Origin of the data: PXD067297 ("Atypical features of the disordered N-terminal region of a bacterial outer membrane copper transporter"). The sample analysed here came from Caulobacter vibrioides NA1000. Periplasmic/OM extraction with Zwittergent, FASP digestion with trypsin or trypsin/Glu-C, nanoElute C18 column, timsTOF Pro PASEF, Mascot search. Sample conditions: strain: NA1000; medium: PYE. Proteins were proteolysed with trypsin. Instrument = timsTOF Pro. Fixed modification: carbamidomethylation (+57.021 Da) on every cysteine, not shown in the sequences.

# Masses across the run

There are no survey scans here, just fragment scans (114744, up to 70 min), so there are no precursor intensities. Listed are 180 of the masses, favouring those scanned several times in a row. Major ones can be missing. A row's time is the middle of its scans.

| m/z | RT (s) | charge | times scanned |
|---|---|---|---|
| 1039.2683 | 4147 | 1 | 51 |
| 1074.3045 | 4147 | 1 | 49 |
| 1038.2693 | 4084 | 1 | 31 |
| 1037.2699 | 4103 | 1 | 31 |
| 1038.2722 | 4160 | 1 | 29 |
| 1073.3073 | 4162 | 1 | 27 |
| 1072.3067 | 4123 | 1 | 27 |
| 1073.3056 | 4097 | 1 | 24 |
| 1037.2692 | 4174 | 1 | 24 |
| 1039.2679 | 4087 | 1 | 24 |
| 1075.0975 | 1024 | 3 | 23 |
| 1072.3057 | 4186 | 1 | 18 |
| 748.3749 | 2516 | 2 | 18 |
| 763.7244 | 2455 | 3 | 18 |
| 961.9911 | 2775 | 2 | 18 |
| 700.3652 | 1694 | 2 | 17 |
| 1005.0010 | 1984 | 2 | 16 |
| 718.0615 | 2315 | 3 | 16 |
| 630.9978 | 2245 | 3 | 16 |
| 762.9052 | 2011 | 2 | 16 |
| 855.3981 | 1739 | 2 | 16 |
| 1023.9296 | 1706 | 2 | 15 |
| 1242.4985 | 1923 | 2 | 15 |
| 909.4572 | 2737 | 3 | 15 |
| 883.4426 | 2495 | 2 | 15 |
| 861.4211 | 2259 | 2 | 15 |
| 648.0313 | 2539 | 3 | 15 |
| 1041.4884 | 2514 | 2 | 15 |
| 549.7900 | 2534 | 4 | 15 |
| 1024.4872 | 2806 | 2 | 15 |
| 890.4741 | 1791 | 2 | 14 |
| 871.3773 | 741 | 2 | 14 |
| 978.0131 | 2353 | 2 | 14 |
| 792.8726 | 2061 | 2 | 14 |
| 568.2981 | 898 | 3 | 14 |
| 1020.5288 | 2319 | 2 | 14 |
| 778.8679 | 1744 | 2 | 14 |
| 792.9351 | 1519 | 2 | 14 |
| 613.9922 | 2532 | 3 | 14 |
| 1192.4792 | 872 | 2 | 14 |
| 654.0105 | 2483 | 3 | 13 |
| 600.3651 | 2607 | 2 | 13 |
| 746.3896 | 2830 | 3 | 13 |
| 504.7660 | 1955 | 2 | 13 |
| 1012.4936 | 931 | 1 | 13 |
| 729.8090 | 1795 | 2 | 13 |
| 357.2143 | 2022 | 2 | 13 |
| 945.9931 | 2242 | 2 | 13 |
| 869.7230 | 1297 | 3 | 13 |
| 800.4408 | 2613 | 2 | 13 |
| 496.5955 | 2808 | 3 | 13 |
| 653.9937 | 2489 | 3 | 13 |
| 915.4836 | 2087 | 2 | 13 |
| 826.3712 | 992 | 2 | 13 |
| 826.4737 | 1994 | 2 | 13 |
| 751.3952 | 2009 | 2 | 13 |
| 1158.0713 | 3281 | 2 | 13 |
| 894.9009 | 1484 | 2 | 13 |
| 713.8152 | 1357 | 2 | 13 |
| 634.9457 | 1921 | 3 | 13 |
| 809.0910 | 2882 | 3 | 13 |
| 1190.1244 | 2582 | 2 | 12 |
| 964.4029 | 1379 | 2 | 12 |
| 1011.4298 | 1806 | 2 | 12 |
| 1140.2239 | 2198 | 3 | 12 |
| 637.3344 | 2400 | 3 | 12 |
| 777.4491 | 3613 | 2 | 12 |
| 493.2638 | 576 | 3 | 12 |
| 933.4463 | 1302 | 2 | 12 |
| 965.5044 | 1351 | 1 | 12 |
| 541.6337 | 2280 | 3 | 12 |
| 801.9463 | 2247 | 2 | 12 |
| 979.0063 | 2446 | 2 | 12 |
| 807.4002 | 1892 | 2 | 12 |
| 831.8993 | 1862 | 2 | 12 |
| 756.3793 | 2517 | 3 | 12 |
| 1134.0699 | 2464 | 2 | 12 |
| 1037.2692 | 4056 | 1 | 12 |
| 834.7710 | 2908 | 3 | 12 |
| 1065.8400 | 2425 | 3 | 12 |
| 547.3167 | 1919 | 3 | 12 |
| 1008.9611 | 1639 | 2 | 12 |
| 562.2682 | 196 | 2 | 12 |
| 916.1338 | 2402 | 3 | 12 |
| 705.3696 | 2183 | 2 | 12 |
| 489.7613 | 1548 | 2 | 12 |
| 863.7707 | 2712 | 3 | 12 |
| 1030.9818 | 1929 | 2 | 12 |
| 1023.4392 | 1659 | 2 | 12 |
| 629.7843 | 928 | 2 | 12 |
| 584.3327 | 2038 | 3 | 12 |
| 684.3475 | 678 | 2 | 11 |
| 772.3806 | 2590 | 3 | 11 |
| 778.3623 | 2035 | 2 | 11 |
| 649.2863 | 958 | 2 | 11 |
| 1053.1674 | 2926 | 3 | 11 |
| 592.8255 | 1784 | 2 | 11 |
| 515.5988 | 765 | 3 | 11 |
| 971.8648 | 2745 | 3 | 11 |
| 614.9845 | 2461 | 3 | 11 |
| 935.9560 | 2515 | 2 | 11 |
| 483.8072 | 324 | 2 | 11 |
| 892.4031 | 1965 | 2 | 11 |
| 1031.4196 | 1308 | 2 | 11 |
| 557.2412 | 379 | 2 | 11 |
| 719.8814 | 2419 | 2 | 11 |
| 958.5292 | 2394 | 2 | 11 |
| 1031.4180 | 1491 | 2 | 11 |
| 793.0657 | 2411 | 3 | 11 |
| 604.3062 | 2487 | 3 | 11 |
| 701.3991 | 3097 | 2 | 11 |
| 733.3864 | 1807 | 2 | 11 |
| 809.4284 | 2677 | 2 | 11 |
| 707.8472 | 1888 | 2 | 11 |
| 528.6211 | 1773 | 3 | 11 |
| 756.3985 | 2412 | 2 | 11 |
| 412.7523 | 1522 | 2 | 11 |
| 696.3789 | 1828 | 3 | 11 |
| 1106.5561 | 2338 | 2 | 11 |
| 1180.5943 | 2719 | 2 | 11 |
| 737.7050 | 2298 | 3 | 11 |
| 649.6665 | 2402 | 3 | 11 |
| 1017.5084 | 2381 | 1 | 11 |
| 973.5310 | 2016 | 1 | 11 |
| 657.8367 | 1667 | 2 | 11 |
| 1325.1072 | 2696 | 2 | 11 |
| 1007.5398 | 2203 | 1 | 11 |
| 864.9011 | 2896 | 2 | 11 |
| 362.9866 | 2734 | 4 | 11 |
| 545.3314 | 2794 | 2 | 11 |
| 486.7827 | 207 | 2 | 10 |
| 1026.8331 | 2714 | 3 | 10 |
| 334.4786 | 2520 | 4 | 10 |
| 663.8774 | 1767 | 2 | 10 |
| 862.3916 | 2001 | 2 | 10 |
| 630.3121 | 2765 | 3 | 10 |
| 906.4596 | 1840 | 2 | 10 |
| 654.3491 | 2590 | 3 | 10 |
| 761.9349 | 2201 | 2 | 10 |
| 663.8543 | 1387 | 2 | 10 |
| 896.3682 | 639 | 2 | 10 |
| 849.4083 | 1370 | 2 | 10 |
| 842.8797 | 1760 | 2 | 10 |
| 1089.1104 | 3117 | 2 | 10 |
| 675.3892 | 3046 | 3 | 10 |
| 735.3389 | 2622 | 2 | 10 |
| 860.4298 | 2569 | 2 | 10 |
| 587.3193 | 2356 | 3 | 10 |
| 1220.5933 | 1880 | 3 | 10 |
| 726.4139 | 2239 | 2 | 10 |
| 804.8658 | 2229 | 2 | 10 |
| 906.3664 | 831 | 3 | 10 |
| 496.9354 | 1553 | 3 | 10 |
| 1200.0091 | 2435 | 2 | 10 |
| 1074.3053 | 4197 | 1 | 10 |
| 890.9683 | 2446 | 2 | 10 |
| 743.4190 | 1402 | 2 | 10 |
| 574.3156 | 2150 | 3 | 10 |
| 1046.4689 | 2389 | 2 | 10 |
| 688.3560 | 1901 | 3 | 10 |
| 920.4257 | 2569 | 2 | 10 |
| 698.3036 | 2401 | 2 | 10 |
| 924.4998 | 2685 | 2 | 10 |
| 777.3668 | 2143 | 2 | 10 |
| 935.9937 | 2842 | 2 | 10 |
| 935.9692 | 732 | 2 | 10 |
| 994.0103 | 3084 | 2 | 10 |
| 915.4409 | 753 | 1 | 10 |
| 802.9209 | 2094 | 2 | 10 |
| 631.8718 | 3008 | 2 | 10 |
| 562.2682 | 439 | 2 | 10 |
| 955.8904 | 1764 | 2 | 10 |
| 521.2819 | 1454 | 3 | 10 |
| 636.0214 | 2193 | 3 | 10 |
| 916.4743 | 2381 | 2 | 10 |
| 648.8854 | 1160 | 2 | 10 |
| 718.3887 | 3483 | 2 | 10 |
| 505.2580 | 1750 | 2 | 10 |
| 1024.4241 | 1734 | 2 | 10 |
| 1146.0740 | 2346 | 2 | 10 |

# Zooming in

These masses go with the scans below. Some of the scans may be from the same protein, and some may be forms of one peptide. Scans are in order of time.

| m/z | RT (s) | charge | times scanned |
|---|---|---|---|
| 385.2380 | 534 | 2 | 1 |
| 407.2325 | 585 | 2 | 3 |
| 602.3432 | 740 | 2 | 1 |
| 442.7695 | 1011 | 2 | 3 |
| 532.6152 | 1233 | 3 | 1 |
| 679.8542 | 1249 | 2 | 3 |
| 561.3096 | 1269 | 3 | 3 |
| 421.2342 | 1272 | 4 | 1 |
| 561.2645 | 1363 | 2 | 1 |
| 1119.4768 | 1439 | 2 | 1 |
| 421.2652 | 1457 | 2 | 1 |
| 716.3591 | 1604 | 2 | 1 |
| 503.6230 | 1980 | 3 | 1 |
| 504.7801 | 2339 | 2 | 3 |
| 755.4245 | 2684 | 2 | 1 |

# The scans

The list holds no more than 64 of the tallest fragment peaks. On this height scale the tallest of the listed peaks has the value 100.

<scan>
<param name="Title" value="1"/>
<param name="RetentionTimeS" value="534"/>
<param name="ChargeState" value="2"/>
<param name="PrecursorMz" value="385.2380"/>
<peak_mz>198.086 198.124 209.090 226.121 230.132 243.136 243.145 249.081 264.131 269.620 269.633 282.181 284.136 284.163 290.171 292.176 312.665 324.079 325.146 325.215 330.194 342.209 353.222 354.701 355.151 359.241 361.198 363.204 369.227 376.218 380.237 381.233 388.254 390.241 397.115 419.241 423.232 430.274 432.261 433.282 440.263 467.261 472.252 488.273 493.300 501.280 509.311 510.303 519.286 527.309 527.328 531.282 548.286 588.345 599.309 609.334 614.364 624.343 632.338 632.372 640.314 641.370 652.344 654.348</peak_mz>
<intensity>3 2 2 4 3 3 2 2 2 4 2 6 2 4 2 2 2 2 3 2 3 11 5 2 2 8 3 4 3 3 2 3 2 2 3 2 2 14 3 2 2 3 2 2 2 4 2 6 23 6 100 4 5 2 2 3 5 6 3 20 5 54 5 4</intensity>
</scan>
Ions assigned: {"359.24": "y3 +LAR", "430.27": "y4 +A", "527.33": "y5 +P", "641.37": "y6 +N", "243.15": "b2 +KN", "342.21": "y3-NH3", "510.30": "y5-NH3", "624.34": "y6-NH3", "226.12": "b2-NH3", "282.18": "int(PAL)"}
Peptide call: KNPALAR
ID confidence: highly likely, 95%
Source protein: Vitamin B12-dependent ribonucleotide reductase (CCNA_01966, A0A0H3C970)

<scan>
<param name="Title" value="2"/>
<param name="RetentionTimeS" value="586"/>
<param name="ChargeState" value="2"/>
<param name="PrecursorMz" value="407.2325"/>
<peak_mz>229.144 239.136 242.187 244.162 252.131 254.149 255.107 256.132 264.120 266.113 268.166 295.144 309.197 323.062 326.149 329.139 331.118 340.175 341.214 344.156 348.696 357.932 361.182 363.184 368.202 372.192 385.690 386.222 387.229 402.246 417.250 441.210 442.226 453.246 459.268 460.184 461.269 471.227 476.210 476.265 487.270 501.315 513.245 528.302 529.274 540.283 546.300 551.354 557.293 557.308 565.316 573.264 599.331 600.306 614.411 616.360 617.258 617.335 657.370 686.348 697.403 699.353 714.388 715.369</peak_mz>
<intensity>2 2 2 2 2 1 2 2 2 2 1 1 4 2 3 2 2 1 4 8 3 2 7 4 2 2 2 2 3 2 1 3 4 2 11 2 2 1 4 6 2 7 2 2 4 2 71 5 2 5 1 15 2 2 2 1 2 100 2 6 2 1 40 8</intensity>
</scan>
Ions assigned: {"402.25": "y3 +QVR", "459.27": "y4 +G", "546.30": "y5 +S", "617.34": "y6 +A", "714.39": "y7 +P", "268.17": "b3 +VPA", "540.28": "b6 +SGQ", "529.27": "y5-NH3", "599.33": "y6-H2O", "600.31": "y6-NH3", "348.70": "y7-H2O^2", "344.16": "int(ASGQ)", "441.21": "int(PASGQ)"}
Peptide call: VPASGQVR
ID confidence: almost certain, 99%
Source protein: Glutathione synthetase (gshB, Q9ABS9)

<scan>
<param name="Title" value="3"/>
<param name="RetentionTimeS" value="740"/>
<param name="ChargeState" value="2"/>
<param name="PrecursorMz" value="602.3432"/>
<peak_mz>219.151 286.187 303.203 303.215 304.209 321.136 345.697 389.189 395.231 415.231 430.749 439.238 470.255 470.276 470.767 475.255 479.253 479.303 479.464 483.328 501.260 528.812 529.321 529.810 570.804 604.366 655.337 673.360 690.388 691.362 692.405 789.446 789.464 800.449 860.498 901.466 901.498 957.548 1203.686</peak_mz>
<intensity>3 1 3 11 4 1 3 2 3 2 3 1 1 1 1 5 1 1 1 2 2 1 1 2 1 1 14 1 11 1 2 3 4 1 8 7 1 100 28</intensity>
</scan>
Ions assigned: {"303.22": "y2 +KR", "475.26": "y4 +GD", "690.39": "y6 +SK", "345.70": "y6^2", "789.46": "y7 +V", "395.23": "y7^2", "860.50": "y8 +A", "430.75": "y8^2", "957.55": "y9 +P", "528.81": "y10^2 +V", "415.23": "b4", "901.47": "b9", "286.19": "y2-NH3", "673.36": "y6-NH3", "470.28": "y9-H2O^2", "470.77": "y9-NH3^2", "219.15": "a2", "1203.69": "precursor"}
Peptide call: FVPAVSKGDKR
ID confidence: almost certain, 99%
Source protein: Glutathione synthetase (gshB, Q9ABS9)

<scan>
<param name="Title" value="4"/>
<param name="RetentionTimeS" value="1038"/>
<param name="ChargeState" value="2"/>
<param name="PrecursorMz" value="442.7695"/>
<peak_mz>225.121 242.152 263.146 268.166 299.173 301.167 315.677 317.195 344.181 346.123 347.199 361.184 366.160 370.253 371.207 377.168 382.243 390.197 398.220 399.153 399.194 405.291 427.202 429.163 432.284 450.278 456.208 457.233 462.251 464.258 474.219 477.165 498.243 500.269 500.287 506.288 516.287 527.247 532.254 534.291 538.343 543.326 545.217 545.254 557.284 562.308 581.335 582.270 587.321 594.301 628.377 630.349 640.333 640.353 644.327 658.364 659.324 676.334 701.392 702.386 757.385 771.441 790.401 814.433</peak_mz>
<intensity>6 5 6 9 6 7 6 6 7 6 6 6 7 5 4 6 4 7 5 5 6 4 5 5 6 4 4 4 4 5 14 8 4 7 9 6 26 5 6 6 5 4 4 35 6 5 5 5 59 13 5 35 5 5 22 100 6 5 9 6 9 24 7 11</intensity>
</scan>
Ions assigned: {"317.20": "y3 +AAR", "516.29": "y5 +QA", "587.32": "y6 +A", "658.36": "y7 +A", "771.44": "y8 +L", "371.21": "y4-NH3"}
Peptide call: LLAAQAAAR
ID confidence: almost certain, 99%
Source protein: Vitamin B12-dependent ribonucleotide reductase (CCNA_01966, A0A0H3C970)

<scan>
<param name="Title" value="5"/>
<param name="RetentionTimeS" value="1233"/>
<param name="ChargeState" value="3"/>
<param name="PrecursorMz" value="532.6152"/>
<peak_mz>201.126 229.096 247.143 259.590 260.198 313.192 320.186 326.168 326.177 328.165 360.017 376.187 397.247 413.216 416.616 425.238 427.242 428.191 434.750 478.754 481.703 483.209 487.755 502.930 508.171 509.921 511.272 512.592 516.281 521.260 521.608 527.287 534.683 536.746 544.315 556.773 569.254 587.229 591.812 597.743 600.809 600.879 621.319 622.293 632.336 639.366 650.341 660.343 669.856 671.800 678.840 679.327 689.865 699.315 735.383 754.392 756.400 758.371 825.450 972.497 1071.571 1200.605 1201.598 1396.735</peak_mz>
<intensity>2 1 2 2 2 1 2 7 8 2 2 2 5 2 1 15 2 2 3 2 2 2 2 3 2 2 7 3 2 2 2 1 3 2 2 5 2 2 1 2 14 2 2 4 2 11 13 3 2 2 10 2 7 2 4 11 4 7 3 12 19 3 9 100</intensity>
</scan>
Ions assigned: {"511.27": "y5", "639.37": "y6 +K", "320.19": "y6^2", "754.39": "y7 +D", "413.22": "y8^2 +A", "972.50": "y9 +F", "1071.57": "y10 +V", "1200.61": "y11 +E", "600.81": "y11^2", "650.34": "y12^2 +V", "1396.74": "y13 +P", "527.29": "y10-H2O^2", "689.87": "y13-H2O^2", "247.14": "int(VF)", "326.17": "int(PVE)", "376.19": "int(EVF)", "425.24": "int(PVEV)"}
Peptide call: AQPVEVFADKGAHAR
ID confidence: almost certain, 99%
Source protein: Glutathione synthetase (gshB, Q9ABS9)

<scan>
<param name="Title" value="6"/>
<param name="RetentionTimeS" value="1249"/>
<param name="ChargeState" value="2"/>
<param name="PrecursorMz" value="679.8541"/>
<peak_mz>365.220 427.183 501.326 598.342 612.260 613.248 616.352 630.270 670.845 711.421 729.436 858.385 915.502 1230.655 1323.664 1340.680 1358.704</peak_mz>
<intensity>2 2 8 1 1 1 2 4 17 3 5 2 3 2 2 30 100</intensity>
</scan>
Ions assigned: {"501.33": "y4", "616.35": "y5 +D", "858.39": "b9", "598.34": "y5-H2O", "670.85": "precursor-H2O^2", "1358.70": "precursor"}
Peptide call: DVLGASAEDVARR
ID confidence: about even, 60%
Source protein: Vitamin B12-dependent ribonucleotide reductase (CCNA_01966, A0A0H3C970), if the peptide is right

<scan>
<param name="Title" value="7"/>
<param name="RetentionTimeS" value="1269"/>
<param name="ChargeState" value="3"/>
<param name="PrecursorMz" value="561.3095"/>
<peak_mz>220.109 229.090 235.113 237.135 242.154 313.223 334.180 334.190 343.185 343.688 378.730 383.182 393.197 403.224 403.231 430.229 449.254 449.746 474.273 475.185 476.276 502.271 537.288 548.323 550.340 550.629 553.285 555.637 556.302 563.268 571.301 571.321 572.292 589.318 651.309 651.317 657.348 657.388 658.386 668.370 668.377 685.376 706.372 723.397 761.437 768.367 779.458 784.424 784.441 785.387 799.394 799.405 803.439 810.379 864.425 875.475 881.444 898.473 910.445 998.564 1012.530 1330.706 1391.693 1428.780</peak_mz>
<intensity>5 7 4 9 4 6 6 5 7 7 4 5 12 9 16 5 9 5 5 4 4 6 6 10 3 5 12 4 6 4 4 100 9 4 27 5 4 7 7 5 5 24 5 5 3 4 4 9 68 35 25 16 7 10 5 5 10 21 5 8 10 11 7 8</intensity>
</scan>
Ions assigned: {"403.23": "y3 +EVR", "474.27": "y4 +A", "571.32": "y5 +P", "343.19": "y6^2 +N", "799.41": "y7 +N", "898.47": "y8 +V", "449.75": "y8^2", "723.40": "y13^2", "237.14": "b2 +VH", "334.19": "b3 +P", "572.29": "b5 +HT", "685.38": "b6 +L", "784.44": "b7 +V", "556.30": "b10^2 +VNN", "334.18": "y6-H2O^2", "881.44": "y8-NH3", "1330.71": "y12-H2O", "1428.78": "y13-NH3", "1391.69": "b13-NH3", "657.39": "a6", "555.64": "precursor-NH3^3", "449.25": "int(PHTL)", "548.32": "int(PHTLV)"}
Peptide call: VHPHTLVVNNPAEVR
ID confidence: almost certain, 99%
Source protein: Glutathione synthetase (gshB, Q9ABS9)

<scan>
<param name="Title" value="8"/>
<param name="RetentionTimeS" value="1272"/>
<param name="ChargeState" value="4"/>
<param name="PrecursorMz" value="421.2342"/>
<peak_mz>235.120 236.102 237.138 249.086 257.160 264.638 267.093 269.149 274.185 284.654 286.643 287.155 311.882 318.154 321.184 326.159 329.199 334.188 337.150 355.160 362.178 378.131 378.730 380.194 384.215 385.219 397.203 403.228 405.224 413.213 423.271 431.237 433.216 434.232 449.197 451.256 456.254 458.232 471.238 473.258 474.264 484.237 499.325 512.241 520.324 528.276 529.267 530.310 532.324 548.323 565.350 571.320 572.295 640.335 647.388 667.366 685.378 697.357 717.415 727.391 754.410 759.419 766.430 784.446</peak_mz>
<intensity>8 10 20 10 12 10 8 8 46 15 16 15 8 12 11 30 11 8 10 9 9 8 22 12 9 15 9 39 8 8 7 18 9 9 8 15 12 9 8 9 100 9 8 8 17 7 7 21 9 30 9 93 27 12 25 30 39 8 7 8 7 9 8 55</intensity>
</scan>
Same neutral mass as scan 7, in a different charge state and at about the same time. The peaks in common include that scan's b2, b3, b5, b6, b7, y3, y4 and y5.
Ions assigned: {"274.19": "y2 +VR", "403.23": "y3 +E", "474.26": "y4 +A", "571.32": "y5 +P", "528.28": "y14^3", "237.14": "b2 +VH", "334.19": "b3 +P", "471.24": "b4 +H", "572.30": "b5 +T", "685.38": "b6 +L", "784.45": "b7 +V", "754.41": "b14^2", "257.16": "y2-NH3", "385.22": "y3-H2O", "456.25": "y4-H2O", "667.37": "b6-H2O", "766.43": "b7-H2O", "235.12": "int(HP)", "647.39": "int(PHTLVV)"}
Peptide call: VHPHTLVVNNPAEVR
ID confidence: almost certain, 99%
Source protein: Glutathione synthetase (gshB, Q9ABS9)

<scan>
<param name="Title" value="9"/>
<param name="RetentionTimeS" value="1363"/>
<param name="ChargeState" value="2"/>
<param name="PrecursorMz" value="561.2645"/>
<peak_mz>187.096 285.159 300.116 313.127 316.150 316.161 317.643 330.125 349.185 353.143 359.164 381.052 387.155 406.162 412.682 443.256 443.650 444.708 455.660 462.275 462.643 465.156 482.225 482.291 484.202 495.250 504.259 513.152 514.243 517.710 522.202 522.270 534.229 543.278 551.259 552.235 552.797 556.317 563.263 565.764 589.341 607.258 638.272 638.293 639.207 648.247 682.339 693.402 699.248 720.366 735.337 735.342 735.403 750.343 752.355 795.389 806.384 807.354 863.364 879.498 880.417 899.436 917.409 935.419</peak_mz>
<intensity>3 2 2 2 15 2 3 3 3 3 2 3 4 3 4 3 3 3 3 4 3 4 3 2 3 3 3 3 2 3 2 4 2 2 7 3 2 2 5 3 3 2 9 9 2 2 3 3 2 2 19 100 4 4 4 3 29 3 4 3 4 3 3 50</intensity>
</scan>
Ions assigned: {"551.26": "y4", "638.29": "y5 +S", "735.34": "y6 +P", "806.38": "y7 +A", "935.42": "y8 +E", "316.15": "b3 +SVE", "387.16": "y3-NH3", "534.23": "y4-NH3", "359.16": "y6-H2O^2", "917.41": "y8-H2O"}
Peptide call: SVEAPSFNDR
ID confidence: almost certain, 99%
Source protein: Vitamin B12-dependent ribonucleotide reductase (CCNA_01966, A0A0H3C970)

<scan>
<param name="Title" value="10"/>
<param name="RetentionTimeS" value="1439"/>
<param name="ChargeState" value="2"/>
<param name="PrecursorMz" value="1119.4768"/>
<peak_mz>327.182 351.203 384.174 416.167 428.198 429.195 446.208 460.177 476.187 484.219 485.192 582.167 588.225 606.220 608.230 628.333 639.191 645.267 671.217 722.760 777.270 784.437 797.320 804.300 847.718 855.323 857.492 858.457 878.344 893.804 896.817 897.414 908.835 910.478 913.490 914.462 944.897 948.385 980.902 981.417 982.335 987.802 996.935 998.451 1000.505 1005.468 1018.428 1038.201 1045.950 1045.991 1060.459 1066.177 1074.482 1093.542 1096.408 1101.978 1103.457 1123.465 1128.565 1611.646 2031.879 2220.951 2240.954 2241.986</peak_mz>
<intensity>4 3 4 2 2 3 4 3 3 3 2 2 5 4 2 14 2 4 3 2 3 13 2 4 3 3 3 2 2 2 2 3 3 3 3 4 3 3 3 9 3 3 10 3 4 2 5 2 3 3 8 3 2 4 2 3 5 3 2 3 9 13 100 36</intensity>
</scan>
Ions assigned: {"628.33": "y7", "784.44": "y8 +R", "913.49": "y9 +E", "1000.51": "y10 +S", "1128.57": "y11 +Q", "996.94": "y19^2", "446.21": "b5", "982.34": "b9", "980.90": "b19^2", "2031.88": "b20 +A", "428.20": "b5-H2O", "588.23": "b6-H2O", "804.30": "b8-H2O", "797.32": "b15-NH3^2", "351.20": "int(PGPV)"}
Peptide call: GGMTVCDTCGAQSERPGPVAST
ID confidence: highly likely, 90%
Source protein: Vitamin B12-dependent ribonucleotide reductase (CCNA_01966, A0A0H3C970)

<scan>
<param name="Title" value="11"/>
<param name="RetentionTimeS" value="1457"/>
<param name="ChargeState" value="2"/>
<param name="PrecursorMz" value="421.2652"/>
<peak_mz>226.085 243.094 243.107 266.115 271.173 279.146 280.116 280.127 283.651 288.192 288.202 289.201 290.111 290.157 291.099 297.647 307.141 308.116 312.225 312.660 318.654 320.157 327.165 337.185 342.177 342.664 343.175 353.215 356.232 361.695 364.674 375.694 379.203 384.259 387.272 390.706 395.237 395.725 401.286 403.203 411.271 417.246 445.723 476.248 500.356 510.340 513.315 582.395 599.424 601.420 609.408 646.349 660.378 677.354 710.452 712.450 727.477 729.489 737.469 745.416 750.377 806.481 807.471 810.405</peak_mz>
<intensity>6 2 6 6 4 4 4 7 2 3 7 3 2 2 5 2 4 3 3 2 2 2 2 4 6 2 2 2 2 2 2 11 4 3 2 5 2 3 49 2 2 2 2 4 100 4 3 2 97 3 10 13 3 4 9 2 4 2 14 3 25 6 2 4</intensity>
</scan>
Ions assigned: {"288.20": "y2 +IR", "401.29": "y3 +I", "500.36": "y4 +V", "599.42": "y5 +V", "727.48": "y6 +Q", "243.11": "b2 +NQ", "342.18": "b3 +V", "271.17": "y2-NH3", "384.26": "y3-NH3", "582.40": "y5-NH3", "710.45": "y6-NH3", "226.09": "b2-NH3"}
Peptide call: NQVVIIR
ID confidence: almost certain, 99%
Source protein: Polysaccharide secretin protein hfsD (hfsD, A0A0H3C9A5)

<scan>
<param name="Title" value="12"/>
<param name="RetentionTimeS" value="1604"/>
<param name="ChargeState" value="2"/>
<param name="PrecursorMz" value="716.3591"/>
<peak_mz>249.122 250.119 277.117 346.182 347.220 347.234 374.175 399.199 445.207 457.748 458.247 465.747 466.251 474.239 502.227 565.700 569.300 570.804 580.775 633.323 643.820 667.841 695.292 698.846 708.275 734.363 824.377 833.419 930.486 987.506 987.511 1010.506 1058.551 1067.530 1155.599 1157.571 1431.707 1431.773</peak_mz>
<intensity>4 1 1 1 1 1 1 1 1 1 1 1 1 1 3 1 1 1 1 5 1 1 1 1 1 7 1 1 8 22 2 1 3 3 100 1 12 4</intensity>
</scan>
Ions assigned: {"347.23": "y3 +SIK", "633.32": "y6 +GND", "734.36": "y7 +T", "930.49": "y9 +PV", "465.75": "y9^2", "987.51": "y10 +G", "1058.55": "y11 +A", "1155.60": "y12 +P", "277.12": "b2 +FE", "374.18": "b3 +P", "445.21": "b4 +A", "502.23": "b5 +G", "569.30": "y12-H2O^2", "249.12": "a2", "346.18": "a3", "1431.71": "precursor"}
Peptide call: FEPAGPVTGNDSIK
ID confidence: almost certain, 99%
Source protein: Vitamin B12-dependent ribonucleotide reductase (CCNA_01966, A0A0H3C970)

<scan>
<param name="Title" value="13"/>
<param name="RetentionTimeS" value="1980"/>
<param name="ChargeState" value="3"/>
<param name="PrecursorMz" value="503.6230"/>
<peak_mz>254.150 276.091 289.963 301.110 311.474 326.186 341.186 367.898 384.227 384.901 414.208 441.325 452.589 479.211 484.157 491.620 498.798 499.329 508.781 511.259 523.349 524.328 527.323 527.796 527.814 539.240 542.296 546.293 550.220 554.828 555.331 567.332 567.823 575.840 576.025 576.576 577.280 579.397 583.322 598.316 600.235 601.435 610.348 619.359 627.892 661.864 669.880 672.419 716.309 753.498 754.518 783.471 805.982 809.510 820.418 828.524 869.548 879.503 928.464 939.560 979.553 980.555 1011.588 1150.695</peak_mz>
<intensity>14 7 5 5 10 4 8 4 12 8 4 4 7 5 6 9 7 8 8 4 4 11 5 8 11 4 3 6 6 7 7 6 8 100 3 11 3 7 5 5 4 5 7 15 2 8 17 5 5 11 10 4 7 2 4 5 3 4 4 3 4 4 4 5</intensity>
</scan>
Ions assigned: {"753.50": "y6", "939.56": "y8 +AD", "498.80": "y9^2 +G", "575.84": "y11^2 +PG", "619.36": "y12^2 +S", "669.88": "y13^2 +T", "523.35": "y4-H2O", "524.33": "y4-NH3", "979.55": "y9-NH3", "567.33": "y11-NH3^2", "610.35": "y12-H2O^2", "254.15": "b3-H2O", "341.19": "b4-H2O", "980.56": "y9-NH3+i"}
Peptide call: GLTSPGGADLVPLRR
ID confidence: highly likely, 90%
Source protein: Polysaccharide secretin protein hfsD (hfsD, A0A0H3C9A5)

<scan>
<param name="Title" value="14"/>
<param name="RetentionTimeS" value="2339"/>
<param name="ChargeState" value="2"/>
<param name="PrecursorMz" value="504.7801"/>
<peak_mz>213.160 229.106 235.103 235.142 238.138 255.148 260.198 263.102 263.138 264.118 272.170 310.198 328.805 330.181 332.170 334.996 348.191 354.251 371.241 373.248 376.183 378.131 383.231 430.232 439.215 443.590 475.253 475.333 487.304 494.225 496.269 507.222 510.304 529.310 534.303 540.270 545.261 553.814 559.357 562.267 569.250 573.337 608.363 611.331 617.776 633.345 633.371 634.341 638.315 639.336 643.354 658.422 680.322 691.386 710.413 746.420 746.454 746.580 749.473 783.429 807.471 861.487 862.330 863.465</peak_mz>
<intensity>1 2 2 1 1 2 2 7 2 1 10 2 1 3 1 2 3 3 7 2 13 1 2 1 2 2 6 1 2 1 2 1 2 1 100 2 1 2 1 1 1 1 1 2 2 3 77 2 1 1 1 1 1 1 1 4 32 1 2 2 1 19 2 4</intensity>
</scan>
Ions assigned: {"272.17": "y2 +PR", "371.24": "y3 +V", "534.30": "y4 +Y", "633.37": "y5 +V", "746.45": "y6 +I", "861.49": "y7 +D", "263.10": "b2 +FD", "376.18": "b3 +I", "475.25": "b4 +V", "638.32": "b5 +Y", "255.15": "y2-NH3", "348.19": "a3", "496.27": "precursor-NH3^2", "213.16": "int(IV)", "235.14": "int(VY-CO)", "263.14": "int(VY)"}
Peptide call: FDIVYVPR
ID confidence: almost certain, 99%
Source protein: Polysaccharide secretin protein hfsD (hfsD, A0A0H3C9A5)

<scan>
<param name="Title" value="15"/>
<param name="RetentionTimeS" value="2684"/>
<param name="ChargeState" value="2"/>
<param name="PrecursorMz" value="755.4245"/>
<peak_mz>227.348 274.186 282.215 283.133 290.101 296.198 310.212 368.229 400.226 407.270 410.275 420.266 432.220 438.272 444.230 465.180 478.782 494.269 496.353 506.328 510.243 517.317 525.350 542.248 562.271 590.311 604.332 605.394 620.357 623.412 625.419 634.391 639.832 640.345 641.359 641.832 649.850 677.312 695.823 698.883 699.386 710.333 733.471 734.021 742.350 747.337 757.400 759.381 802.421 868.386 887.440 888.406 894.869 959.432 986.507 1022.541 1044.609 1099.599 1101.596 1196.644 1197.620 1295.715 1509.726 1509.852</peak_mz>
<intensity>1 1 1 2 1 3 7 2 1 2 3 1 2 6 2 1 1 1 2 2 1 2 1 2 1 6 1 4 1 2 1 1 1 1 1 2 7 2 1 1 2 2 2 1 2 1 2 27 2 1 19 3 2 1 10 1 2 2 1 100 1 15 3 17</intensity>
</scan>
Ions assigned: {"432.22": "y4", "759.38": "y7 +PVM", "887.44": "y8 +Q", "986.51": "y9 +V", "1099.60": "y10 +L", "1196.64": "y11 +P", "1295.72": "y12 +V", "698.88": "y13^2 +T", "623.41": "b6", "742.35": "y7-NH3", "590.31": "y11-NH3^2", "296.20": "b3-H2O", "506.33": "b5-H2O", "1509.85": "precursor", "310.21": "int(VPL)", "438.27": "int(PLVQ)", "634.39": "int(PLVQPV)", "699.39": "y13^2+i"}
Peptide call: ITVPLVQPVMAADR
ID confidence: almost certain, 99%
Source protein: Polysaccharide secretin protein hfsD (hfsD, A0A0H3C9A5)

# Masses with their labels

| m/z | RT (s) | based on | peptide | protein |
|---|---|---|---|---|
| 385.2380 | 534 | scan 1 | KNPALAR | Vitamin B12-dependent ribonucleotide reductase (A0A0H3C970) |
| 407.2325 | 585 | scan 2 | VPASGQVR | gshB |
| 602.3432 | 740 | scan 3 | FVPAVSKGDKR | gshB |
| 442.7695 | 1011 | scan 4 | LLAAQAAAR | Vitamin B12-dependent ribonucleotide reductase (A0A0H3C970) |
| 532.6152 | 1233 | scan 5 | AQPVEVFADKGAHAR | gshB |
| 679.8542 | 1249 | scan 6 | DVLGASAEDVARR (uncertain) | Vitamin B12-dependent ribonucleotide reductase (A0A0H3C970), if the peptide is right |
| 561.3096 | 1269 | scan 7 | VHPHTLVVNNPAEVR | gshB |
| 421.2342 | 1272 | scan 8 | VHPHTLVVNNPAEVR | gshB |
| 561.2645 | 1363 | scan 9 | SVEAPSFNDR | Vitamin B12-dependent ribonucleotide reductase (A0A0H3C970) |
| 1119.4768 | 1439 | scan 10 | GGMTVCDTCGAQSERPGPVAST | Vitamin B12-dependent ribonucleotide reductase (A0A0H3C970) |
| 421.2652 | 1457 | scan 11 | NQVVIIR | hfsD |
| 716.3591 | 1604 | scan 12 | FEPAGPVTGNDSIK | Vitamin B12-dependent ribonucleotide reductase (A0A0H3C970) |
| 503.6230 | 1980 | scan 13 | GLTSPGGADLVPLRR | hfsD |
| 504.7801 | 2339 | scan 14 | FDIVYVPR | hfsD |
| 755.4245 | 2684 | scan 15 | ITVPLVQPVMAADR | hfsD |

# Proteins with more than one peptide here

- Scans 1, 4, 9, 10 and 12: 5 peptides of Vitamin B12-dependent ribonucleotide reductase (CCNA_01966, A0A0H3C970). These scans cover residues 133-141, 168-174, 581-590, 764-777 and 886-907 of its 907 residues. Scan 6 may belong here too.
- Scans 2, 3, 5, 7 and 8: 4 peptides of Glutathione synthetase (gshB, Q9ABS9). These scans cover residues 55-69, 107-121, 201-211 and 226-233 of its 317 residues.
- Scans 11, 13, 14 and 15: 4 peptides of Polysaccharide secretin protein hfsD (hfsD, A0A0H3C9A5). These scans cover residues 86-99, 170-176 and 193-215 of its 246 residues.